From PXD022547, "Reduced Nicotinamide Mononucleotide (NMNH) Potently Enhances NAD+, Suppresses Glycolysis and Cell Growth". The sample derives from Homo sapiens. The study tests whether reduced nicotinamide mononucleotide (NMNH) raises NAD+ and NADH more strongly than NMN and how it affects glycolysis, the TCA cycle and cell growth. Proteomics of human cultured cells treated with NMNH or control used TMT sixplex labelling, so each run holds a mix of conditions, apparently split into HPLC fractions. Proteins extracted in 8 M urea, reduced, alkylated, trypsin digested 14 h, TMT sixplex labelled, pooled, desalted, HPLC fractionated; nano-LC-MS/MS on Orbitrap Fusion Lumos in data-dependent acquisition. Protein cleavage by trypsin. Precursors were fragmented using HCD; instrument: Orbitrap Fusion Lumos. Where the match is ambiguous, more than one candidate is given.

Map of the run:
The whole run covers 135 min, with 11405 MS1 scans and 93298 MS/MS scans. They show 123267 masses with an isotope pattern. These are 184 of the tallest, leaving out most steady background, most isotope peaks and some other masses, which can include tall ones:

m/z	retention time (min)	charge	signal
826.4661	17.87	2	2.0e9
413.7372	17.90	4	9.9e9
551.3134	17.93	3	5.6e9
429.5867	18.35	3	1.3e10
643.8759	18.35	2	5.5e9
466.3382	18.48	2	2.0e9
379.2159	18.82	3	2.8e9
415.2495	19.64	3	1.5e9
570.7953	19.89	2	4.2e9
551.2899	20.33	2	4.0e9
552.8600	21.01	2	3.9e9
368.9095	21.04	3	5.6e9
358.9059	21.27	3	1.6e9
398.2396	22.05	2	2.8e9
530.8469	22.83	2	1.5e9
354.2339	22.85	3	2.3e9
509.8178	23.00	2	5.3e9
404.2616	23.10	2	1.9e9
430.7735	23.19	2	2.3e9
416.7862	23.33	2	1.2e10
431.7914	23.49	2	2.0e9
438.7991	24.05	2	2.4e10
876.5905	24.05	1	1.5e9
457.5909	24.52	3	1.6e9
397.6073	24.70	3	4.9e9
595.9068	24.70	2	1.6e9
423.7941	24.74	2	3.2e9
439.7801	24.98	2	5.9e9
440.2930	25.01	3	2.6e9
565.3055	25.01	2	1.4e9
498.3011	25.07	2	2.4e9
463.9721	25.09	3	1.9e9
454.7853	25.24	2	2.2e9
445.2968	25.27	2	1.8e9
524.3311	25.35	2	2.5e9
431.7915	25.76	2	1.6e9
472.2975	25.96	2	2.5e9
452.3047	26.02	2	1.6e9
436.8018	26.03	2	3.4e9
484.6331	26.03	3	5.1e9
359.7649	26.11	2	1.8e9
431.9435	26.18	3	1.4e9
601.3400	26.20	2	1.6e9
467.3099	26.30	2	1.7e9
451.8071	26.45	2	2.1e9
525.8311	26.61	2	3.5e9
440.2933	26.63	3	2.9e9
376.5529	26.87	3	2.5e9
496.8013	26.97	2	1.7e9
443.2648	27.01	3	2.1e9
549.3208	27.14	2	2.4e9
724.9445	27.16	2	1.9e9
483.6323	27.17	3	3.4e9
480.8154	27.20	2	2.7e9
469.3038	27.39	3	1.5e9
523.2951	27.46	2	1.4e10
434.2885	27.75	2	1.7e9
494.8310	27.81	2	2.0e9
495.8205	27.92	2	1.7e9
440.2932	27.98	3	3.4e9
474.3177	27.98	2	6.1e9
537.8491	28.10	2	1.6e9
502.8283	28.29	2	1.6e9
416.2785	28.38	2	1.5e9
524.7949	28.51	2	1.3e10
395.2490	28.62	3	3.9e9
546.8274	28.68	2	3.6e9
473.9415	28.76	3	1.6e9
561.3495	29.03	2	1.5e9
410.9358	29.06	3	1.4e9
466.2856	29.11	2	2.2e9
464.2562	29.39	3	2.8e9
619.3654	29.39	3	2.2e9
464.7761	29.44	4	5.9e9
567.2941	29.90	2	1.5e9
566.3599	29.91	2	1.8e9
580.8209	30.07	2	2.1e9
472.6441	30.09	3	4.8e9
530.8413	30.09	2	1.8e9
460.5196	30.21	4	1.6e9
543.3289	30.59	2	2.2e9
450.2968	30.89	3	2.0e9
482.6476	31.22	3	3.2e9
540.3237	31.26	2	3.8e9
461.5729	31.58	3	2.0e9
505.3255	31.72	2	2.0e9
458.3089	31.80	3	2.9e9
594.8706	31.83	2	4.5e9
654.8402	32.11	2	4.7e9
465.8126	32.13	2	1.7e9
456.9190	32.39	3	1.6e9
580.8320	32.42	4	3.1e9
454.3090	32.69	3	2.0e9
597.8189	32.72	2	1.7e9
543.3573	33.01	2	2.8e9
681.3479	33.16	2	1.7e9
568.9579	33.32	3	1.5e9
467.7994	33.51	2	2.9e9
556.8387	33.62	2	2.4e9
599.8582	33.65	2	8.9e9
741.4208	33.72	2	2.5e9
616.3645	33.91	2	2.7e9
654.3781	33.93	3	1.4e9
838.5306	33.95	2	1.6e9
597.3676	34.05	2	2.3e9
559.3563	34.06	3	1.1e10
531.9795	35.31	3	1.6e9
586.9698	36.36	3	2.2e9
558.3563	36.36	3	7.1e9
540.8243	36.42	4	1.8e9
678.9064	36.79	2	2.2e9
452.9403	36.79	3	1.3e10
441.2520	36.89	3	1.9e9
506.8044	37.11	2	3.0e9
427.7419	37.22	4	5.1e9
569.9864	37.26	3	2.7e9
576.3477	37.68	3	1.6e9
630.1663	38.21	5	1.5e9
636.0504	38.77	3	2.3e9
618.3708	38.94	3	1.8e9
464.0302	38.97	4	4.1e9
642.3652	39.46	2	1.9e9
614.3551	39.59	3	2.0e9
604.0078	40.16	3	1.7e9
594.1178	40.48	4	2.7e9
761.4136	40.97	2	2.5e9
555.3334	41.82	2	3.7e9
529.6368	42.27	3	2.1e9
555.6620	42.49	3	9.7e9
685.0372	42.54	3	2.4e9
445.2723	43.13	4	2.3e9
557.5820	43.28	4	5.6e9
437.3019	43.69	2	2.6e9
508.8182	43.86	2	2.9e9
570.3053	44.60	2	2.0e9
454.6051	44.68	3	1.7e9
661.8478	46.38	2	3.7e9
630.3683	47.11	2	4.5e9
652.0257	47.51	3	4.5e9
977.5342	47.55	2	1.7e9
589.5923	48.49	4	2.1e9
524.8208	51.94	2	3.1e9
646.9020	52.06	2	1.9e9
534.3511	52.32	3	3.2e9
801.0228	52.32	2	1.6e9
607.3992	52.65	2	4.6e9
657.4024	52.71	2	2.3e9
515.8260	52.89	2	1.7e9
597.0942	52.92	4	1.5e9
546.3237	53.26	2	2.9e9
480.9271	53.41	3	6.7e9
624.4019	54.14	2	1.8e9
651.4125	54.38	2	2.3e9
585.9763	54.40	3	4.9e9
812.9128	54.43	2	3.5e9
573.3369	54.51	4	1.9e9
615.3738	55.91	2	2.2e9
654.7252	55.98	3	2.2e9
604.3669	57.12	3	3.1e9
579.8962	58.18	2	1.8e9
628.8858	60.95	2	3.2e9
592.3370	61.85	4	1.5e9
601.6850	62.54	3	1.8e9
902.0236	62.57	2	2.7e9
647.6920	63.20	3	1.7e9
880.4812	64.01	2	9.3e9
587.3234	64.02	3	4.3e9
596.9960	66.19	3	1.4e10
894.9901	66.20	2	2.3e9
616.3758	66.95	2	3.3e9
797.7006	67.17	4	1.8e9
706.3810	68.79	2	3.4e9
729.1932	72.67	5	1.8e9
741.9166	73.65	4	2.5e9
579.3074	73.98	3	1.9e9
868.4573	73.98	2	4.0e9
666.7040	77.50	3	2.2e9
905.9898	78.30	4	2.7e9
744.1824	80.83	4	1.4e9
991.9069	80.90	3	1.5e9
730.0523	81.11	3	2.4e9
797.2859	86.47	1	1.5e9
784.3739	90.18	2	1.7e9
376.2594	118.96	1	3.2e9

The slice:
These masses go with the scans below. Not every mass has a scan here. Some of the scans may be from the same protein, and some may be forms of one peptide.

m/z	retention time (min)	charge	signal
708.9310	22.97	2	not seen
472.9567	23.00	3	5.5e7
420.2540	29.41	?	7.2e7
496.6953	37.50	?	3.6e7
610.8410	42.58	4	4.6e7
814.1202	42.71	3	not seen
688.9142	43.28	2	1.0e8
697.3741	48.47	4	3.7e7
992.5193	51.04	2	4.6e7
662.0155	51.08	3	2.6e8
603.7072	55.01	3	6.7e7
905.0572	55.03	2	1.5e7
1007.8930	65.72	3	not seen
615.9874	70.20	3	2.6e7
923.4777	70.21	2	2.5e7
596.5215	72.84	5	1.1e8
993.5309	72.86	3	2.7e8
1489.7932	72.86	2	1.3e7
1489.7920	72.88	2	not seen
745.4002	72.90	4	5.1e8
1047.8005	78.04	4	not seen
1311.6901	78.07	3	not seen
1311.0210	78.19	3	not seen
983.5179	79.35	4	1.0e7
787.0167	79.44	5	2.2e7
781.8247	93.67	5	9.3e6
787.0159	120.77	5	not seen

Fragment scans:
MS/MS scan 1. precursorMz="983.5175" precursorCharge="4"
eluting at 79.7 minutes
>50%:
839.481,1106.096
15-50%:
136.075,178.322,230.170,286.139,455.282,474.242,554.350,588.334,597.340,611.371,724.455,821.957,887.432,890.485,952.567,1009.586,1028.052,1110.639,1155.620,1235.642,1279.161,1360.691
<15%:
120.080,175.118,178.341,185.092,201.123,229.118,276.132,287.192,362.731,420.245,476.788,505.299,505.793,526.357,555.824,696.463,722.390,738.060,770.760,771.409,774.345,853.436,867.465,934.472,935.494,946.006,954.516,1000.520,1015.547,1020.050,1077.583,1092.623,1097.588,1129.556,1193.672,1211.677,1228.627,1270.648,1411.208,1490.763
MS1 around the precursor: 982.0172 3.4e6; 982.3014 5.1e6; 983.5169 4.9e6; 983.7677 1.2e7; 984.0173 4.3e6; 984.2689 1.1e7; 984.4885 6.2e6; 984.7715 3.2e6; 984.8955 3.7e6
Interpretation: (tmt)-GPAVGIDLGTTYSC(cam)VGVFQHGK(tmt)VEIIANDQGNR (near certain)
Protein: Heat shock cognate 71 kDa protein (HSPA8, P11142)
What each peak is: 839.481 = b7, 1106.096 = y18²⁺, 554.350 = b4, 611.371 = b5, 474.242 = y4, 890.485 = y14²⁺, 1028.052 = y16²⁺, 821.957 = y13²⁺, 1279.161 = y21²⁺, 724.455 = b6, 952.567 = b8, 1009.586 = b9, 136.075 = immonium Y, 455.282 = b3, 1155.620 = y19²⁺, 1235.642 = y20²⁺, 286.139 = internal-GID, 887.432 = y8, 230.170 = tag ion, 1110.639 = b10, 1360.691 = y22²⁺, 1193.672 = b11-H2O, 1077.583 = y17²⁺, 774.345 = y7, 954.516 = y15²⁺, 1211.677 = b11, 1000.520 = y9, 1097.588 = y18-NH3²⁺, 1129.556 = y10, 946.006 = y15-NH3²⁺, 1092.623 = b10-H2O, 175.118 = y1, 1411.208 = y23²⁺, 1228.627 = y11, 1270.648 = y21-NH3²⁺, 201.123 = internal-ID-CO, 770.760 = y19³⁺, 229.118 = internal-ID, 526.357 = a4, 276.132 = internal-FQ, 120.080 = immonium F, 1015.547 = b25³⁺, 696.463 = a6, 287.192 = b1

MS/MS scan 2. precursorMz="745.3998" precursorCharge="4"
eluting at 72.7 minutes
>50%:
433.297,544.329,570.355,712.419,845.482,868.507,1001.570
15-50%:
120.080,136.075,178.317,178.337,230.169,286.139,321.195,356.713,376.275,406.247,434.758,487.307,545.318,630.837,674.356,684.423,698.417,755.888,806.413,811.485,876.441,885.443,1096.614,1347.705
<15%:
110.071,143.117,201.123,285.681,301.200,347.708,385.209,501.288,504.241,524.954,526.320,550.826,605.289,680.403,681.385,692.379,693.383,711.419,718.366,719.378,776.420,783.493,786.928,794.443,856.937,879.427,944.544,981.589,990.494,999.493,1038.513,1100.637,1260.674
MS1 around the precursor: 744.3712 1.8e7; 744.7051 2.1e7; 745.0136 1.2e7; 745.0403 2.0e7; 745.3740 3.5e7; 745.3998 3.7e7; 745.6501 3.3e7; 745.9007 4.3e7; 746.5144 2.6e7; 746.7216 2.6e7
Interpretation: (ac)-SK(tmt)GPAVGIDLGTTYSC(cam)VGVFQHGK(tmt) (near certain)
Protein: Heat shock cognate 71 kDa protein (HSPA8, P11142)
What each peak is: 712.419 = b5, 868.507 = b7, 1001.570 = y7, 433.297 = y2, 570.355 = y3, 845.482 = y5, 544.329 = b3, 811.485 = b6, 1096.614 = b9, 674.356 = y10²⁺, 356.713 = b5²⁺, 230.169 = tag ion, 136.075 = immonium Y, 698.417 = y4, 755.888 = y11²⁺, 434.758 = b7²⁺, 684.423 = a5, 885.443 = y14²⁺, 406.247 = b6²⁺, 806.413 = y12²⁺, 321.195 = b4²⁺, 487.307 = b2, 120.080 = immonium F, 376.275 = y1, 1347.705 = y10, 876.441 = y14-H2O²⁺, 286.139 = internal-GID, 630.837 = y9²⁺, 783.493 = a6, 1100.637 = y8, 110.071 = immonium H, 501.288 = y7²⁺, 385.209 = internal-VGID, 550.826 = y8²⁺, 681.385 = y4-NH3, 981.589 = b8, 990.494 = y16-H2O²⁺, 1260.674 = y9, 347.708 = b5-H2O²⁺, 285.681 = y3²⁺, 856.937 = y13²⁺, 526.320 = b3-H2O, 999.493 = y16²⁺, 680.403 = y4-H2O, 944.544 = y6

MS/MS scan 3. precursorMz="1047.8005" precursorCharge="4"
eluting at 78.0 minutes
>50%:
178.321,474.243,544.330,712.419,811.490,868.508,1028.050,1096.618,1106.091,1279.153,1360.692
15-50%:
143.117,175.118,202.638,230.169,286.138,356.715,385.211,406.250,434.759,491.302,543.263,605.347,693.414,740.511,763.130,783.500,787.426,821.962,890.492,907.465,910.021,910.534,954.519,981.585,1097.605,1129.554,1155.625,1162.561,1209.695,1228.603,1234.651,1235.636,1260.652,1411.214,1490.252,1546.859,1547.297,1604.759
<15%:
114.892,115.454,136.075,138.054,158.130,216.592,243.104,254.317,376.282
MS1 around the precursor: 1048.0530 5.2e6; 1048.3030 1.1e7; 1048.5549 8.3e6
Against scan 2, the neutral mass is about 1209.60 Da heavier. Shared peaks include scan 2's b5, b5²⁺, b6, b6²⁺, b7, b7²⁺, b8 and b9. Moved by the same mass, divided by the ion's charge: scan 2's y3²⁺ to 890.492 (y14²⁺ here), y7²⁺ to 1106.091 (y18²⁺ here), y8²⁺ to 1155.625 (y19²⁺ here), y9²⁺ to 1235.636 (y20²⁺ here), y10²⁺ to 1279.153 (y21²⁺ here).
Interpretation: (ac)-SK(tmt)GPAVGIDLGTTYSC(cam)VGVFQHGK(tmt)VEIIANDQGNR (near certain)
Protein: Heat shock cognate 71 kDa protein (HSPA8, P11142)
What each peak is: 712.419 = b5, 1096.618 = b9, 1106.091 = y18²⁺, 811.490 = b6, 868.508 = b7, 1279.153 = y21²⁺, 1028.050 = y16²⁺, 474.243 = y4, 1360.692 = y22²⁺, 544.330 = b3, 356.715 = b5²⁺, 1235.636 = y20²⁺, 1411.214 = y23²⁺, 1490.252 = y25²⁺, 1155.625 = y19²⁺, 434.759 = b7²⁺, 230.169 = tag ion, 981.585 = b8, 821.962 = y13²⁺, 954.519 = y15²⁺, 385.211 = internal-VGID, 907.465 = y22³⁺, 491.302 = b8²⁺, 406.250 = b6²⁺, 175.118 = y1, 1129.554 = y10, 890.492 = y14²⁺, 1234.651 = y33³⁺, 286.138 = y5-H2O²⁺, 1209.695 = b10, 605.347 = b10²⁺, 136.075 = immonium Y

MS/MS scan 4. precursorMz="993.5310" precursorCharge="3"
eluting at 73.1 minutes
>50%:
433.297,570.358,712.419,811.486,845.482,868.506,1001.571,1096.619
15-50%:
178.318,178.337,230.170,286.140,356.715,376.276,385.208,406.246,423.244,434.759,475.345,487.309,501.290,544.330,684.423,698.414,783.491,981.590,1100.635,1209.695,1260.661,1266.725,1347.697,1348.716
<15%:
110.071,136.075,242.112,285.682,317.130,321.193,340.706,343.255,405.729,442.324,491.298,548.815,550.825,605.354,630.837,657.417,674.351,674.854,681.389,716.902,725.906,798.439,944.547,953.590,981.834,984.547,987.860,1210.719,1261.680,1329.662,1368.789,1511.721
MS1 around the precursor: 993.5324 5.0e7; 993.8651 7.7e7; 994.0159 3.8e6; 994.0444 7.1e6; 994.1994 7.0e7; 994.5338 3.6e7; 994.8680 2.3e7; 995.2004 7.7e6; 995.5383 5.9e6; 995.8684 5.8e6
Same neutral mass as scan 2, in a different charge state and at about the same time. Shared peaks include that scan's y7, y7²⁺, y8, y8²⁺, y9, y9²⁺, y10 and y10²⁺.
Interpretation: (ac)-SK(tmt)GPAVGIDLGTTYSC(cam)VGVFQHGK(tmt) (near certain)
Protein: Heat shock cognate 71 kDa protein (HSPA8, P11142)
What each peak is: 570.358 = y3, 433.297 = y2, 811.486 = b6, 1001.571 = y7, 712.419 = b5, 1096.619 = b9, 845.482 = y5, 868.506 = b7, 981.590 = b8, 230.170 = tag ion, 698.414 = y4, 544.330 = b3, 1100.635 = y8, 406.246 = b6²⁺, 434.759 = b7²⁺, 487.309 = b2, 1347.697 = y10, 501.290 = y7²⁺, 1209.695 = b10, 376.276 = y1, 286.140 = internal-GID, 684.423 = a5, 1260.661 = y9, 356.715 = b5²⁺, 1266.725 = b11, 783.491 = a6, 423.244 = y5²⁺, 385.208 = internal-VGID, 136.075 = immonium Y, 944.547 = y6, 285.682 = y3²⁺, 681.389 = y4-NH3, 548.815 = b9²⁺, 321.193 = b4²⁺, 984.547 = y7-NH3, 953.590 = a8, 674.854 = y10²⁺ M+1, 725.906 = b13-H2O²⁺, 491.298 = b8²⁺, 987.860 = prec-NH3³⁺, 630.837 = y9²⁺, 110.071 = immonium H, 550.825 = y8²⁺, 317.130 = internal-C(cam)VG, 674.351 = y10²⁺, 605.354 = b10²⁺

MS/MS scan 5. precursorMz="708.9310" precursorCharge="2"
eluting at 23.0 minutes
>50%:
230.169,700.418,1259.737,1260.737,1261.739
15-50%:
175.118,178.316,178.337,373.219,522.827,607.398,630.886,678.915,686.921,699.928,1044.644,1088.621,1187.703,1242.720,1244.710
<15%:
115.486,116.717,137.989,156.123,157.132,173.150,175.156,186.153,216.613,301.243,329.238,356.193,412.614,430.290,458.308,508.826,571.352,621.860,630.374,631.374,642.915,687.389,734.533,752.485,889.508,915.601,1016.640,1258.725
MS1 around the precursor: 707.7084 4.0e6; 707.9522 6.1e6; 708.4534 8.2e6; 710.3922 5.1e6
Interpretation: (tmt)-VTK(tmt)QEPTR (near certain)
Protein: High mobility group nucleosome-binding domain-containing protein 3 (HMGN3, Q15651)
What each peak is: 700.418 = prec-NH3²⁺, 230.169 = tag ion, 373.219 = y3, 1044.644 = b5, 522.827 = b5²⁺, 175.118 = y1, 1088.621 = y7, 699.928 = prec-H2O²⁺, 301.243 = a1, 329.238 = b1, 915.601 = b4, 458.308 = b4²⁺, 430.290 = b2, 571.352 = b6²⁺, 356.193 = y3-NH3

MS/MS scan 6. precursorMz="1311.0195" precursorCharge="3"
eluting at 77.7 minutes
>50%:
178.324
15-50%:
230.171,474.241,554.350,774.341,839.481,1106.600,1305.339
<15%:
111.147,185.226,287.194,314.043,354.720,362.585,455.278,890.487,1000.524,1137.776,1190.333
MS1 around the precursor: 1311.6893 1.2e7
The same neutral mass as scan 1, at another charge, but 2 min earlier. Recurring here: that scan's b1, b3, b4, b7, y4, y7, y9 and y14²⁺.
Interpretation: (tmt)-GPAVGIDLGTTYSC(cam)VGVFQHGK(tmt)VEIIANDQGNR (very likely)
Protein: Heat shock cognate 71 kDa protein (HSPA8, P11142)
What each peak is: 474.241 = y4, 839.481 = b7, 1305.339 = prec-NH3³⁺, 554.350 = b4, 230.171 = tag ion, 774.341 = y7, 287.194 = b1, 455.278 = b3, 1000.524 = y9, 890.487 = y14²⁺

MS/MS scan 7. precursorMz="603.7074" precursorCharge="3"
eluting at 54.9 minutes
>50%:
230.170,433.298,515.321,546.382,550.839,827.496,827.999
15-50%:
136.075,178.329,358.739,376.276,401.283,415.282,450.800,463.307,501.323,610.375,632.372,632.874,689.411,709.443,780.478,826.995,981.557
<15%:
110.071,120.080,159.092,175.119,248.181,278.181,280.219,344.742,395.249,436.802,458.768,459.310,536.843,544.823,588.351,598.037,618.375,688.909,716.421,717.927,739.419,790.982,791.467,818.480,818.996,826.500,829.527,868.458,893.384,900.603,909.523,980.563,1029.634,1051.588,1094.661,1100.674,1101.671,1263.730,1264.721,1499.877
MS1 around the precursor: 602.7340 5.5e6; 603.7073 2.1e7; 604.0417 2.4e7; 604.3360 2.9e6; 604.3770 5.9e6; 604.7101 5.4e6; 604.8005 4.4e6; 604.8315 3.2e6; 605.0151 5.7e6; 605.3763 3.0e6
Interpretation: (tmt)-K(tmt)EIAEAYLGK(tmt) (near certain)
Protein: Heat shock cognate 71 kDa protein (HSPA8, P11142)
What each peak is: 433.298 = y2, 515.321 = b5²⁺, 550.839 = b6²⁺, 230.170 = tag ion, 546.382 = y3, 358.739 = b2²⁺, 376.276 = y1, 415.282 = b3²⁺, 632.372 = b7²⁺, 709.443 = y4, 450.800 = b4²⁺, 136.075 = immonium Y, 780.478 = y5, 980.563 = y7, 1029.634 = b5, 909.523 = y6, 598.037 = prec-NH3³⁺, 1100.674 = b6, 688.909 = b8²⁺, 1263.730 = b7

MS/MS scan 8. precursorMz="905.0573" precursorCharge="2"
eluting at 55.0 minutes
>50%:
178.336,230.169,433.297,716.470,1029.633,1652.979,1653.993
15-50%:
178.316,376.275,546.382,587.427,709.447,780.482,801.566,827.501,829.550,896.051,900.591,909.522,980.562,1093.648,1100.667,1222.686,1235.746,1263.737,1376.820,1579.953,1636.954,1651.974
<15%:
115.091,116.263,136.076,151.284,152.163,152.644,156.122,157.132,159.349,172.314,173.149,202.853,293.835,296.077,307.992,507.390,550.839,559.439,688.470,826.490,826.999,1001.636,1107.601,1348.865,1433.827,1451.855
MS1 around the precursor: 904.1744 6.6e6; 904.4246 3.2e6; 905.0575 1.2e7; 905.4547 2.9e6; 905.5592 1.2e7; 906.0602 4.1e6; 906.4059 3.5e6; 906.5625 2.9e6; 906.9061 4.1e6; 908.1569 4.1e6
Same neutral mass as scan 7, at another charge and at about the same time. Recurring here: scan 7's b7, y1, y2, y3, y4, y5, y6 and y7.
Interpretation: (tmt)-K(tmt)EIAEAYLGK(tmt) (near certain)
Protein: Heat shock cognate 71 kDa protein (HSPA8, P11142)
What each peak is: 230.169 = tag ion, 433.297 = y2, 1029.633 = b5, 716.470 = b2, 587.427 = b1, 546.382 = y3, 780.482 = y5, 1100.667 = b6, 1263.737 = b7, 980.562 = y7, 896.051 = prec-H2O²⁺, 829.550 = b3, 376.275 = y1, 1222.686 = y9, 1376.820 = b8, 1093.648 = y8, 900.591 = b4, 709.447 = y4, 801.566 = a3, 1235.746 = a7, 909.522 = y6, 1001.636 = a5, 550.839 = b6²⁺, 1433.827 = b9, 688.470 = a2, 559.439 = a1, 136.076 = immonium Y

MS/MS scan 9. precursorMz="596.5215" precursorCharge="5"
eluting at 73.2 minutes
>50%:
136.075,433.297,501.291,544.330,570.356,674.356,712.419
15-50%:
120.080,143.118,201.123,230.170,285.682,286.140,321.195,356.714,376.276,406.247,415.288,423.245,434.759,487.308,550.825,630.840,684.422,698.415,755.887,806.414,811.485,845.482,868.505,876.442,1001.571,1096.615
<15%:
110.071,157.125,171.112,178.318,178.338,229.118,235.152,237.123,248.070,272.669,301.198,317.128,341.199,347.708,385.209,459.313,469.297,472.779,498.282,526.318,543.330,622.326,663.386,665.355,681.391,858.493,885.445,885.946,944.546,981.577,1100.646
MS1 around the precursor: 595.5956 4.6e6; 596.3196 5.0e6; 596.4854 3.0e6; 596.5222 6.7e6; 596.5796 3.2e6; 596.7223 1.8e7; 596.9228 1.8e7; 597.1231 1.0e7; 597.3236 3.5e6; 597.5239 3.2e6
The same neutral mass as scan 4, at another charge and at about the same time. Shared peaks include scan 4's y5²⁺, y6, y7, y7²⁺, y8, y8²⁺, y9²⁺ and y10²⁺.
Interpretation: (ac)-SK(tmt)GPAVGIDLGTTYSC(cam)VGVFQHGK(tmt) (near certain)
Protein: Heat shock cognate 71 kDa protein (HSPA8, P11142)
What each peak is: 544.330 = b3, 712.419 = b5, 433.297 = y2, 674.356 = y10²⁺, 570.356 = y3, 501.291 = y7²⁺, 136.075 = immonium Y, 845.482 = y5, 550.825 = y8²⁺, 487.308 = b2, 286.140 = internal-GID, 755.887 = y11²⁺, 868.505 = b7, 1001.571 = y7, 230.170 = tag ion, 356.714 = b5²⁺, 698.415 = y4, 630.840 = y9²⁺, 811.485 = b6, 321.195 = b4²⁺, 285.682 = y3²⁺, 143.118 = internal-AV-CO, 423.245 = y5²⁺, 415.288 = y2-H2O, 406.247 = b6²⁺, 1096.615 = b9, 376.276 = y1, 120.080 = immonium F, 201.123 = internal-ID-CO, 434.759 = b7²⁺, 876.442 = y14-H2O²⁺, 806.414 = y12²⁺, 684.422 = a5, 235.152 = b2-H2O²⁺, 885.946 = y14²⁺ M+1, 248.070 = internal-SC(cam), 469.297 = b2-H2O, 110.071 = immonium H, 681.391 = y4-NH3, 526.318 = b3-H2O, 385.209 = internal-VGID, 347.708 = b5-H2O²⁺, 341.199 = y4-NH3²⁺, 472.779 = y6²⁺, 272.669 = b3²⁺, 622.326 = y9-NH3²⁺, 229.118 = internal-ID, 665.355 = y10-H2O²⁺, 171.112 = internal-AV, 885.445 = y14²⁺, 459.313 = a2, 944.546 = y6, 1100.646 = y8, 317.128 = internal-C(cam)VG

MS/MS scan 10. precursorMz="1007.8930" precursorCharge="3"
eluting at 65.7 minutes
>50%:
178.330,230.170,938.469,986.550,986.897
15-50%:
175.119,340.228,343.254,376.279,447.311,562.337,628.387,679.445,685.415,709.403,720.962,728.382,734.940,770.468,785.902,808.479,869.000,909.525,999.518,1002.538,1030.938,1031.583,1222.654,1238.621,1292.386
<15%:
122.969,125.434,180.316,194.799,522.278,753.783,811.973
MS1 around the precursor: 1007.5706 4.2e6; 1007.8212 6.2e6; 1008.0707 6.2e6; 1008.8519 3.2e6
Interpretation: (tmt)-LIGDAAK(tmt)NQVAM(ox)NPTNTVFDAK(tmt) (near certain)
Protein: Heat shock cognate 71 kDa protein (HSPA8, P11142)
What each peak is: 230.170 = tag ion, 447.311 = y2, 770.468 = b6, 709.403 = y4, 376.279 = y1, 734.940 = b10²⁺, 628.387 = b4, 808.479 = y5, 343.254 = b1, 909.525 = y6, 685.415 = b9²⁺, 562.337 = y3

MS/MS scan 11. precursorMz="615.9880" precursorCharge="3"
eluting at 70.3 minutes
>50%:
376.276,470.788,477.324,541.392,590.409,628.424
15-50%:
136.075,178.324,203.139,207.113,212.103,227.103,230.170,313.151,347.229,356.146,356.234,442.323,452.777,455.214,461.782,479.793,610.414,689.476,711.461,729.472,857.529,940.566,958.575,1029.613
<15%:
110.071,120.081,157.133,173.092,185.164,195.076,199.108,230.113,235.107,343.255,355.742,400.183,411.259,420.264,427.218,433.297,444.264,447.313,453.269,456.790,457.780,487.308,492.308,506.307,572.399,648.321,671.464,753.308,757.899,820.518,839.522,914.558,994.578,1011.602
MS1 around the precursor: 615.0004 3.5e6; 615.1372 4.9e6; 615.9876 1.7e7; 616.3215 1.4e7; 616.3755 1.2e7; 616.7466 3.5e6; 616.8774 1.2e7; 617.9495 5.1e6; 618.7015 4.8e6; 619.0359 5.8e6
Interpretation: SFYPEEVSSMVLTK(tmt) (near certain)
Protein: Heat shock cognate 71 kDa protein (HSPA8, P11142)
What each peak is: 477.324 = y2, 590.409 = y3, 376.276 = y1, 207.113 = a2, 136.075 = immonium Y, 356.146 = internal-PEE, 230.170 = tag ion, 689.476 = y4, 455.214 = internal-PEEV, 235.107 = b2, 120.081 = immonium F, 572.399 = y3-H2O, 994.578 = y7, 753.308 = b6, 820.518 = y5, 671.464 = y4-H2O

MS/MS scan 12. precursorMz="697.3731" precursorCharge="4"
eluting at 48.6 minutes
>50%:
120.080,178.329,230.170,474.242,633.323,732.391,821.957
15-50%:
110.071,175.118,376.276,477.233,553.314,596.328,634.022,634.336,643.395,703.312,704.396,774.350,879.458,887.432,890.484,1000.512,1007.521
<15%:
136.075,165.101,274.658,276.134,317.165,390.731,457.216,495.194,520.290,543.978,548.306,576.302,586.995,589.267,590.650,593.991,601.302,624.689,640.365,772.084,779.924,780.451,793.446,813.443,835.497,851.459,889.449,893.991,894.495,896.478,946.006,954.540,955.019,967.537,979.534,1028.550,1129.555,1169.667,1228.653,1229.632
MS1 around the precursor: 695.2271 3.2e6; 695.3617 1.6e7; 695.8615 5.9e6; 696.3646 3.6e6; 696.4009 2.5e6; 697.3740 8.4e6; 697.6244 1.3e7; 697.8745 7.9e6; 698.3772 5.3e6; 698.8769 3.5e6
Relative to scan 6, the neutral mass is about 1144.57 Da lighter. Shared peaks include scan 6's y4, y7, y9 and y14²⁺.
Interpretation: (tmt)-SC(cam)VGVFQHGK(tmt)VEIIANDQGNR (near certain)
Protein: Heat shock cognate 71 kDa protein (HSPA8, P11142) (or a close relative)
What each peak is: 732.391 = b5, 633.323 = b4, 821.957 = y13²⁺, 474.242 = y4, 120.080 = immonium F, 230.170 = tag ion, 110.071 = immonium H, 879.458 = b6, 890.484 = y14²⁺, 596.328 = b12³⁺, 774.350 = y7, 1007.521 = b7, 887.432 = y8, 477.233 = b2, 704.396 = a5, 1000.512 = y9, 175.118 = y1, 703.312 = y6, 634.022 = b13³⁺, 553.314 = b11³⁺, 643.395 = internal-GK(tmt)VE, 894.495 = b12²⁺ M+1, 520.290 = b10³⁺, 813.443 = y13-NH3²⁺, 1129.555 = y10, 576.302 = b3, 457.216 = y4-NH3, 793.446 = y12²⁺, 593.991 = y14³⁺, 548.306 = y13³⁺, 946.006 = y15-NH3²⁺, 851.459 = a6, 601.302 = b9²⁺, 276.134 = internal-FQ, 589.267 = y5, 893.991 = b12²⁺, 779.924 = b10²⁺

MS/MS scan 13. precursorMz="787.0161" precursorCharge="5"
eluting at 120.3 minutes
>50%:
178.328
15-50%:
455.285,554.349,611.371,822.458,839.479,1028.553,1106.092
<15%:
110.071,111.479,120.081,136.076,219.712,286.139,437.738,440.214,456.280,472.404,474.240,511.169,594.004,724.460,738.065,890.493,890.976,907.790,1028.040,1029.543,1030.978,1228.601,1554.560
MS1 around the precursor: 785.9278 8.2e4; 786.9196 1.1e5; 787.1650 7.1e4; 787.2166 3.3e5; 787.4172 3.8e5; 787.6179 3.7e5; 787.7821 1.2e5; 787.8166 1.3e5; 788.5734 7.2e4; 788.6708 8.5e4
The same neutral mass as scan 1, at another charge, but 41 min later. The peaks in common include scan 1's b4, b5, b6, b7, y4, y14²⁺, y16²⁺ and y18²⁺.
Interpretation: (tmt)-GPAVGIDLGTTYSC(cam)VGVFQHGK(tmt)VEIIANDQGNR (very likely)
Protein: Heat shock cognate 71 kDa protein (HSPA8, P11142)
What each peak is: 839.479 = b7, 611.371 = b5, 554.349 = b4, 1106.092 = y18²⁺, 455.285 = b3, 474.240 = y4, 594.004 = y14³⁺, 1028.040 = y16²⁺, 286.139 = internal-GID, 724.460 = b6, 136.076 = immonium Y, 890.493 = y14²⁺, 120.081 = immonium F, 110.071 = immonium H

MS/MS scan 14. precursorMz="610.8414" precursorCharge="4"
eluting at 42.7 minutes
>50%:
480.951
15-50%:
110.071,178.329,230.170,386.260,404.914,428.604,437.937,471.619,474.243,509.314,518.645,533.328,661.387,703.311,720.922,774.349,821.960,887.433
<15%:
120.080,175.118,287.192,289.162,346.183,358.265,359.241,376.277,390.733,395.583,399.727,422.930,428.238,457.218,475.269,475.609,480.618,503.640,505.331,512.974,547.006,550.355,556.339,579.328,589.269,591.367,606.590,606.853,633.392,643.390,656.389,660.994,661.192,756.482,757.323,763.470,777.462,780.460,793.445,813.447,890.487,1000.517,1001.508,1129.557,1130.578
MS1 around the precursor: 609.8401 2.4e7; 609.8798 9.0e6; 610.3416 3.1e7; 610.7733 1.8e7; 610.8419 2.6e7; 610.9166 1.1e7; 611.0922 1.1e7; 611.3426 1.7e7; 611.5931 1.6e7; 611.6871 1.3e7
Compared with scan 12, the neutral mass is about 346.13 Da lighter. Recurring here: that scan's y6, y7, y8, y9, y10, y12²⁺, y13²⁺ and y14²⁺. Moved by the same mass, divided by the ion's charge: scan 12's b4 to 287.192 (b1 here), b5 to 386.260 (b2 here), b6 to 533.328 (b3 here), b7 to 661.387 (b4 here), b9²⁺ to 428.238 (b6²⁺ here).
Interpretation: (tmt)-GVFQHGK(tmt)VEIIANDQGNR (near certain)
Protein: Heat shock cognate 71 kDa protein (HSPA8, P11142) (or a close relative)
What each peak is: 480.951 = b9³⁺, 661.387 = b4, 774.349 = y7, 474.243 = y4, 110.071 = immonium H, 404.914 = b7³⁺, 518.645 = b10³⁺, 533.328 = b3, 821.960 = y13²⁺, 437.937 = b8³⁺, 720.922 = b9²⁺, 230.170 = tag ion, 703.311 = y6, 887.433 = y8, 386.260 = b2, 399.727 = b5²⁺, 1000.517 = y9, 589.269 = y5, 890.487 = y14²⁺, 175.118 = y1, 777.462 = b10²⁺, 428.238 = b6²⁺, 346.183 = y3, 120.080 = immonium F, 457.218 = y4-NH3, 633.392 = a4, 1129.557 = y10, 556.339 = b11³⁺, 757.323 = y7-NH3, 358.265 = a2, 606.590 = prec-NH3⁴⁺, 505.331 = a3, 289.162 = y2, 813.447 = y13-NH3²⁺, 793.445 = y12²⁺, 287.192 = b1

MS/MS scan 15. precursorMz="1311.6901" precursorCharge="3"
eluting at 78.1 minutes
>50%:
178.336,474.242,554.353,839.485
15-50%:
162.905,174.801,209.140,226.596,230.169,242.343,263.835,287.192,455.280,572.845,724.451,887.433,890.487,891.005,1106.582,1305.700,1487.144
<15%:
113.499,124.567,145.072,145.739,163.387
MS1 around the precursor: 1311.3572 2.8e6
Interpretation: (tmt)-GPAVGIDLGTTYSC(cam)VGVFQHGK(tmt)VEIIANDQGNR as its M+2 isotope (very likely)
Protein: Heat shock cognate 71 kDa protein (HSPA8, P11142)
What each peak is: 474.242 = y4, 839.485 = b7, 554.353 = b4, 230.169 = tag ion, 455.280 = b3, 724.451 = b6, 887.433 = y8, 890.487 = y14²⁺, 287.192 = b1

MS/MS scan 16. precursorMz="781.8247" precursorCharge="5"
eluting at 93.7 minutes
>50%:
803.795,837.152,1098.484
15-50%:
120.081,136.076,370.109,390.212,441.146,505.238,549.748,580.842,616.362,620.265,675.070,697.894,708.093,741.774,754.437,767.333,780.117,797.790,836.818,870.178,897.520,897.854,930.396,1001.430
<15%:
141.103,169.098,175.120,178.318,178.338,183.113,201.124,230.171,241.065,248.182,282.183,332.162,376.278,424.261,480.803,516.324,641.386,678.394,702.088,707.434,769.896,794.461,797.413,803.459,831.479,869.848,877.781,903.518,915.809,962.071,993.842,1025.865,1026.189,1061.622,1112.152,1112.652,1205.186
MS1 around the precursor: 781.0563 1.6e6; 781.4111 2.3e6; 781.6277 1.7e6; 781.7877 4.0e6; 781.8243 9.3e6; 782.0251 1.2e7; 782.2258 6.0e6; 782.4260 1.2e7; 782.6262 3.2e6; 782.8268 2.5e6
Interpretation: (tmt)-MK(tmt)EIAEAYLGK(tmt)TVTNAVVTVPAYFN(deam)DSQR as its M+1 isotope (very likely)
Protein: Heat shock cognate 71 kDa protein (HSPA8, P11142)
What each peak is: 1098.484 = y9, 616.362 = b7²⁺, 697.894 = b8²⁺, 505.238 = y4, 620.265 = y5, 549.748 = y9²⁺, 390.212 = y3, 708.093 = b13³⁺, 930.396 = y7, 767.333 = y6, 580.842 = b6²⁺, 741.774 = b14³⁺, 120.081 = immonium F, 754.437 = b9²⁺, 1001.430 = y8, 675.070 = b12³⁺, 136.076 = immonium Y, 169.098 = internal-PA, 641.386 = b11³⁺, 141.103 = internal-PA-CO, 230.171 = tag ion, 332.162 = internal-PAY, 1112.652 = b14²⁺ M+1, 516.324 = b5²⁺, 480.803 = b4²⁺, 175.120 = y1, 183.113 = internal-TV-H2O, 1112.152 = b14²⁺, 201.124 = internal-TV, 424.261 = b3²⁺

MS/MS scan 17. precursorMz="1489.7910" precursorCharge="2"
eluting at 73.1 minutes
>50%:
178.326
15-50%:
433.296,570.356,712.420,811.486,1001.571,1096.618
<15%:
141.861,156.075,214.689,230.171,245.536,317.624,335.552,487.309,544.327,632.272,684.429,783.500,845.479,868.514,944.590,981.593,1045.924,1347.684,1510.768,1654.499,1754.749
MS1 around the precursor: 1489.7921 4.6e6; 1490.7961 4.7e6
The same neutral mass as scan 2, at another charge and at about the same time. The peaks in common include scan 2's b6, b7, b8, b9, y2, y3, y5 and y7.
Interpretation: (ac)-SK(tmt)GPAVGIDLGTTYSC(cam)VGVFQHGK(tmt) (near certain)
Protein: Heat shock cognate 71 kDa protein (HSPA8, P11142)
What each peak is: 1096.618 = b9, 712.420 = b5, 570.356 = y3, 811.486 = b6, 1001.571 = y7, 433.296 = y2, 981.593 = b8, 845.479 = y5, 868.514 = b7, 544.327 = b3, 230.171 = tag ion, 487.309 = b2, 1510.768 = y11

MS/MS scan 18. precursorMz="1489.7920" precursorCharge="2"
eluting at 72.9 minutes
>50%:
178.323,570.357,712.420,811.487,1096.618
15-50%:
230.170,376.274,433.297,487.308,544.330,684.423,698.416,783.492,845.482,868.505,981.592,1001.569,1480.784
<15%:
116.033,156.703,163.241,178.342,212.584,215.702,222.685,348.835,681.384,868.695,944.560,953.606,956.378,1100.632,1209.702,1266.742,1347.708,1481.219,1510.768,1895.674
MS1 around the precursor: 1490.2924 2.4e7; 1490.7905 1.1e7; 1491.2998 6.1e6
Same neutral mass as scan 2, at another charge and at about the same time. Recurring here: that scan's y2, y3, y4, y5, y6, y7, y8 and y10.
Interpretation: (ac)-SK(tmt)GPAVGIDLGTTYSC(cam)VGVFQHGK(tmt) (near certain)
Protein: Heat shock cognate 71 kDa protein (HSPA8, P11142)
What each peak is: 1096.618 = b9, 811.487 = b6, 570.357 = y3, 712.420 = b5, 845.482 = y5, 433.297 = y2, 230.170 = tag ion, 1480.784 = prec-H2O²⁺, 544.330 = b3, 1001.569 = y7, 868.505 = b7, 783.492 = a6, 487.308 = b2, 698.416 = y4, 684.423 = a5, 981.592 = b8, 376.274 = y1, 1209.702 = b10, 1347.708 = y10, 1100.632 = y8, 944.560 = y6, 1510.768 = y11, 681.384 = y4-NH3, 1266.742 = b11

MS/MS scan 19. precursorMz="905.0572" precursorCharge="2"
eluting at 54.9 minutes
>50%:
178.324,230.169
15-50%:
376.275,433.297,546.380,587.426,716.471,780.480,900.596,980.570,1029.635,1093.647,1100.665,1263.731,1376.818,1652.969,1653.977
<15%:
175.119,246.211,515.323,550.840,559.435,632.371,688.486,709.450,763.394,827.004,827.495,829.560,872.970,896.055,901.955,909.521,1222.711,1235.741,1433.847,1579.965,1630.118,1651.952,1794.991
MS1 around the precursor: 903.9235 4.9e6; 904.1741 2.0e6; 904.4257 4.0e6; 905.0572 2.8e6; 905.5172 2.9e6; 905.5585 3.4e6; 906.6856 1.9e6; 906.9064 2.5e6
Same precursor as scan 8 and at about the same time. Recurring here: that scan's y2, y3, y4, y5, y6, y7, y8 and y9.
Interpretation: (tmt)-K(tmt)EIAEAYLGK(tmt) (near certain)
Protein: Heat shock cognate 71 kDa protein (HSPA8, P11142)
What each peak is: 230.169 = tag ion, 1029.635 = b5, 433.297 = y2, 1100.665 = b6, 587.426 = b1, 716.471 = b2, 1263.731 = b7, 376.275 = y1, 1376.818 = b8, 900.596 = b4, 780.480 = y5, 546.380 = y3, 1093.647 = y8, 980.570 = y7, 709.450 = y4, 1235.741 = a7, 909.521 = y6, 1222.711 = y9, 829.560 = b3, 1433.847 = b9, 896.055 = prec-H2O²⁺, 559.435 = a1, 550.840 = b6²⁺, 688.486 = a2, 632.371 = b7²⁺, 515.323 = b5²⁺

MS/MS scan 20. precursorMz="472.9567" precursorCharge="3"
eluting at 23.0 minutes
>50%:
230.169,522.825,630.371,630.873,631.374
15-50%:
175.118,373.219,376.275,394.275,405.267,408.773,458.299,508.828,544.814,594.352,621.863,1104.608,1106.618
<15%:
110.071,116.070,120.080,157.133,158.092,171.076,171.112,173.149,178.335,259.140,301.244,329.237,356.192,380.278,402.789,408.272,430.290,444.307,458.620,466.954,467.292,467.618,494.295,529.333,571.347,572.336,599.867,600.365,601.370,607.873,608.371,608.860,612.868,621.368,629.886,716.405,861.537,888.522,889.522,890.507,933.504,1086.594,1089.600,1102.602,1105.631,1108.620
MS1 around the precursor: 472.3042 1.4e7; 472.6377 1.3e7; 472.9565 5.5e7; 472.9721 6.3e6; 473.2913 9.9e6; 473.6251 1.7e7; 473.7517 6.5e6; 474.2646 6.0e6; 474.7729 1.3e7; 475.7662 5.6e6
The same neutral mass as scan 5, in a different charge state and at about the same time. Shared peaks include that scan's b1, b2, b4²⁺, b5²⁺, b6²⁺, y1 and y3.
Interpretation: (tmt)-VTK(tmt)QEPTR (near certain)
Protein: High mobility group nucleosome-binding domain-containing protein 3 (HMGN3, Q15651)
What each peak is: 522.825 = b5²⁺, 230.169 = tag ion, 175.118 = y1, 458.299 = b4²⁺, 373.219 = y3, 394.275 = b3²⁺, 544.814 = y7²⁺, 356.192 = y3-NH3, 329.237 = b1, 571.347 = b6²⁺, 158.092 = y1-NH3, 301.244 = a1, 467.292 = prec-H2O³⁺ M+1, 494.295 = y6²⁺, 612.868 = b7-H2O²⁺, 430.290 = b2, 466.954 = prec-H2O³⁺, 259.140 = y2-NH3

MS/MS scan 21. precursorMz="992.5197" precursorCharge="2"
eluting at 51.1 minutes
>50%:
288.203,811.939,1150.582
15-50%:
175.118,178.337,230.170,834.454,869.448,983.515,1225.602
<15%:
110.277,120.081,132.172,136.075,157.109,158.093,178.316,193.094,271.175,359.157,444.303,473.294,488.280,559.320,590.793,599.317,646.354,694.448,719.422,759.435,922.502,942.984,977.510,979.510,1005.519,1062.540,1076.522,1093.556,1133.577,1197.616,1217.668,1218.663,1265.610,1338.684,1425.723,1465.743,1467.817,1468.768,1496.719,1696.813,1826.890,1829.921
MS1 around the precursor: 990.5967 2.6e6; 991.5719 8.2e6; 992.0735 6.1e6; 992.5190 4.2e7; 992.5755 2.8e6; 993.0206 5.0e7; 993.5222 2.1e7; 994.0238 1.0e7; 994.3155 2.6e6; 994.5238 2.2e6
Interpretation: VFDK(tmt)DGNGYISAAELR (near certain)
Protein: Calmodulin-1 (CALM1, P0DP23)
What each peak is: 811.939 = y13²⁺, 1150.582 = y11, 288.203 = y2, 834.454 = b5, 175.118 = y1, 230.170 = tag ion, 1225.602 = b9, 983.515 = prec-H2O²⁺, 869.448 = y14²⁺, 942.984 = y15²⁺, 979.510 = y9, 1265.610 = y12, 1338.684 = b10, 271.175 = y2-NH3, 646.354 = y6, 1062.540 = b8, 1005.519 = b7, 922.502 = y8, 719.422 = b4, 759.435 = y7, 158.093 = y1-NH3, 359.157 = internal-SAAE, 559.320 = y5, 1093.556 = y10, 488.280 = y4, 473.294 = internal-DK(tmt), 1696.813 = b14, 1076.522 = y10-NH3, 136.075 = immonium Y, 1425.723 = b11, 120.081 = immonium F, 157.109 = y1-H2O

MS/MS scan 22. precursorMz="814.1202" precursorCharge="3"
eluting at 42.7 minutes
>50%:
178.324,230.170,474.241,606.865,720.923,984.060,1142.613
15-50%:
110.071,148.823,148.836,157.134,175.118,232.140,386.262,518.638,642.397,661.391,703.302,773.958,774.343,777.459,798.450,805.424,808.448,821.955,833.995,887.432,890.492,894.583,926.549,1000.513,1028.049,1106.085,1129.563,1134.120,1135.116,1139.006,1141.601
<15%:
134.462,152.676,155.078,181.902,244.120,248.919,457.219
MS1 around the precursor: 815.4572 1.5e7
Same neutral mass as scan 14, in a different charge state and at about the same time. Recurring here: that scan's y4, y6, y7, y8, y9, y10, y13²⁺ and y14²⁺.
Interpretation: (tmt)-GVFQHGK(tmt)VEIIANDQGNR (near certain)
Protein: Heat shock cognate 71 kDa protein (HSPA8, P11142) (or a close relative)
What each peak is: 474.241 = y4, 230.170 = tag ion, 720.923 = b9²⁺, 984.060 = b14²⁺, 606.865 = b7²⁺, 777.459 = b10²⁺, 661.391 = b4, 887.432 = y8, 175.118 = y1, 1129.563 = y10, 808.448 = prec-NH3³⁺, 798.450 = b5, 1028.049 = y16²⁺, 890.492 = y14²⁺, 386.262 = b2, 1000.513 = y9, 821.955 = y13²⁺, 774.343 = y7, 833.995 = b11²⁺, 110.071 = immonium H, 926.549 = b13²⁺, 703.302 = y6, 457.219 = y4-NH3

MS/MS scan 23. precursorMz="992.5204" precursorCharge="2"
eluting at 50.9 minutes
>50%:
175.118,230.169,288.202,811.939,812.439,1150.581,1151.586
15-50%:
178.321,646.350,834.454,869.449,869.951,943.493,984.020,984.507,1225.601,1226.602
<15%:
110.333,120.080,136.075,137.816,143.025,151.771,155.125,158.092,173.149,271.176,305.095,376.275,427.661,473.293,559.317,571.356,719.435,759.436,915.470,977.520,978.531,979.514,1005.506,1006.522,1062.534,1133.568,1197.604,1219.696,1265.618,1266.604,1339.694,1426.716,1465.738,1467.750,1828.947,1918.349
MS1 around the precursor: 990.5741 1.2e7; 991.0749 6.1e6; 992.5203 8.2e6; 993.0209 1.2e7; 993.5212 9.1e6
Same precursor as scan 21 and at about the same time. Shared peaks include scan 21's y5, y6, y7, y9, y11, y12, y13²⁺ and y14²⁺.
Interpretation: VFDK(tmt)DGNGYISAAELR (near certain)
Protein: Calmodulin-1 (CALM1, P0DP23)
What each peak is: 812.439 = y13²⁺ M+1, 1151.586 = y11 M+1, 1150.581 = y11, 288.202 = y2, 230.169 = tag ion, 175.118 = y1, 811.939 = y13²⁺, 834.454 = b5, 869.951 = y14²⁺ M+1, 1226.602 = b9 M+1, 1225.601 = b9, 646.350 = y6, 869.449 = y14²⁺, 271.176 = y2-NH3, 979.514 = y9, 158.092 = y1-NH3, 1265.618 = y12, 759.436 = y7, 1197.604 = a9, 473.293 = internal-DK(tmt), 559.317 = y5, 1062.534 = b8, 136.075 = immonium Y, 978.531 = a7 M+1, 1005.506 = b7, 120.080 = immonium F, 977.520 = a7

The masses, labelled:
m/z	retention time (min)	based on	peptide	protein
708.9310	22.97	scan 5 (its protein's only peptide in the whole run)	(tmt)-VTK(tmt)QEPTR	HMGN3 (rests on one peptide)
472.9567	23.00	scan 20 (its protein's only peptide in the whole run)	(tmt)-VTK(tmt)QEPTR	HMGN3 (rests on one peptide)
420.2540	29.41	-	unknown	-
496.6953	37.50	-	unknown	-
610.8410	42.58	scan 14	(tmt)-GVFQHGK(tmt)VEIIANDQGNR	HSPA8 (or a close relative)
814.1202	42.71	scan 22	(tmt)-GVFQHGK(tmt)VEIIANDQGNR	HSPA8 (or a close relative)
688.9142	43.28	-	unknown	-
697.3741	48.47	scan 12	(tmt)-SC(cam)VGVFQHGK(tmt)VEIIANDQGNR	HSPA8 (or a close relative)
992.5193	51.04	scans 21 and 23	VFDK(tmt)DGNGYISAAELR	CALM1
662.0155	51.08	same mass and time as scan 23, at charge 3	VFDK(tmt)DGNGYISAAELR	CALM1
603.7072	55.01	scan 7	(tmt)-K(tmt)EIAEAYLGK(tmt)	HSPA8
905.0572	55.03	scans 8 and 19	(tmt)-K(tmt)EIAEAYLGK(tmt)	HSPA8
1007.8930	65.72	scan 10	(tmt)-LIGDAAK(tmt)NQVAM(ox)NPTNTVFDAK(tmt)	HSPA8
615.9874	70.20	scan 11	SFYPEEVSSMVLTK(tmt)	HSPA8
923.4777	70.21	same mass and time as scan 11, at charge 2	SFYPEEVSSMVLTK(tmt)	HSPA8
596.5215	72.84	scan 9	(ac)-SK(tmt)GPAVGIDLGTTYSC(cam)VGVFQHGK(tmt)	HSPA8
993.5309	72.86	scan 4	(ac)-SK(tmt)GPAVGIDLGTTYSC(cam)VGVFQHGK(tmt)	HSPA8
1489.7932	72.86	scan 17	(ac)-SK(tmt)GPAVGIDLGTTYSC(cam)VGVFQHGK(tmt)	HSPA8
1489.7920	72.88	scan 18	(ac)-SK(tmt)GPAVGIDLGTTYSC(cam)VGVFQHGK(tmt)	HSPA8
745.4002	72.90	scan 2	(ac)-SK(tmt)GPAVGIDLGTTYSC(cam)VGVFQHGK(tmt)	HSPA8
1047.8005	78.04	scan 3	(ac)-SK(tmt)GPAVGIDLGTTYSC(cam)VGVFQHGK(tmt)VEIIANDQGNR	HSPA8
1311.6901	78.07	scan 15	(tmt)-GPAVGIDLGTTYSC(cam)VGVFQHGK(tmt)VEIIANDQGNR as its M+2 isotope	HSPA8
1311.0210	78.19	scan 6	(tmt)-GPAVGIDLGTTYSC(cam)VGVFQHGK(tmt)VEIIANDQGNR	HSPA8
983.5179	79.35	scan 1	(tmt)-GPAVGIDLGTTYSC(cam)VGVFQHGK(tmt)VEIIANDQGNR	HSPA8
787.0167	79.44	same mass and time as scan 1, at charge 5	(tmt)-GPAVGIDLGTTYSC(cam)VGVFQHGK(tmt)VEIIANDQGNR	HSPA8
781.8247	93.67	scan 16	(tmt)-MK(tmt)EIAEAYLGK(tmt)TVTNAVVTVPAYFN(deam)DSQR as its M+1 isotope	HSPA8
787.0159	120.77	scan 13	(tmt)-GPAVGIDLGTTYSC(cam)VGVFQHGK(tmt)VEIIANDQGNR	HSPA8

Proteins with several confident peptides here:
- Scans 1, 2, 3, 4, 6, 7, 8, 9, 10, 11, 12, 13, 14, 15, 16, 17, 18, 19 and 22: 9 peptides of Heat shock cognate 71 kDa protein (HSPA8, P11142). These scans cover residues 2-36, 50-71 and 113-155 of its 646 residues. 2 of the peptides could also come from a close relative.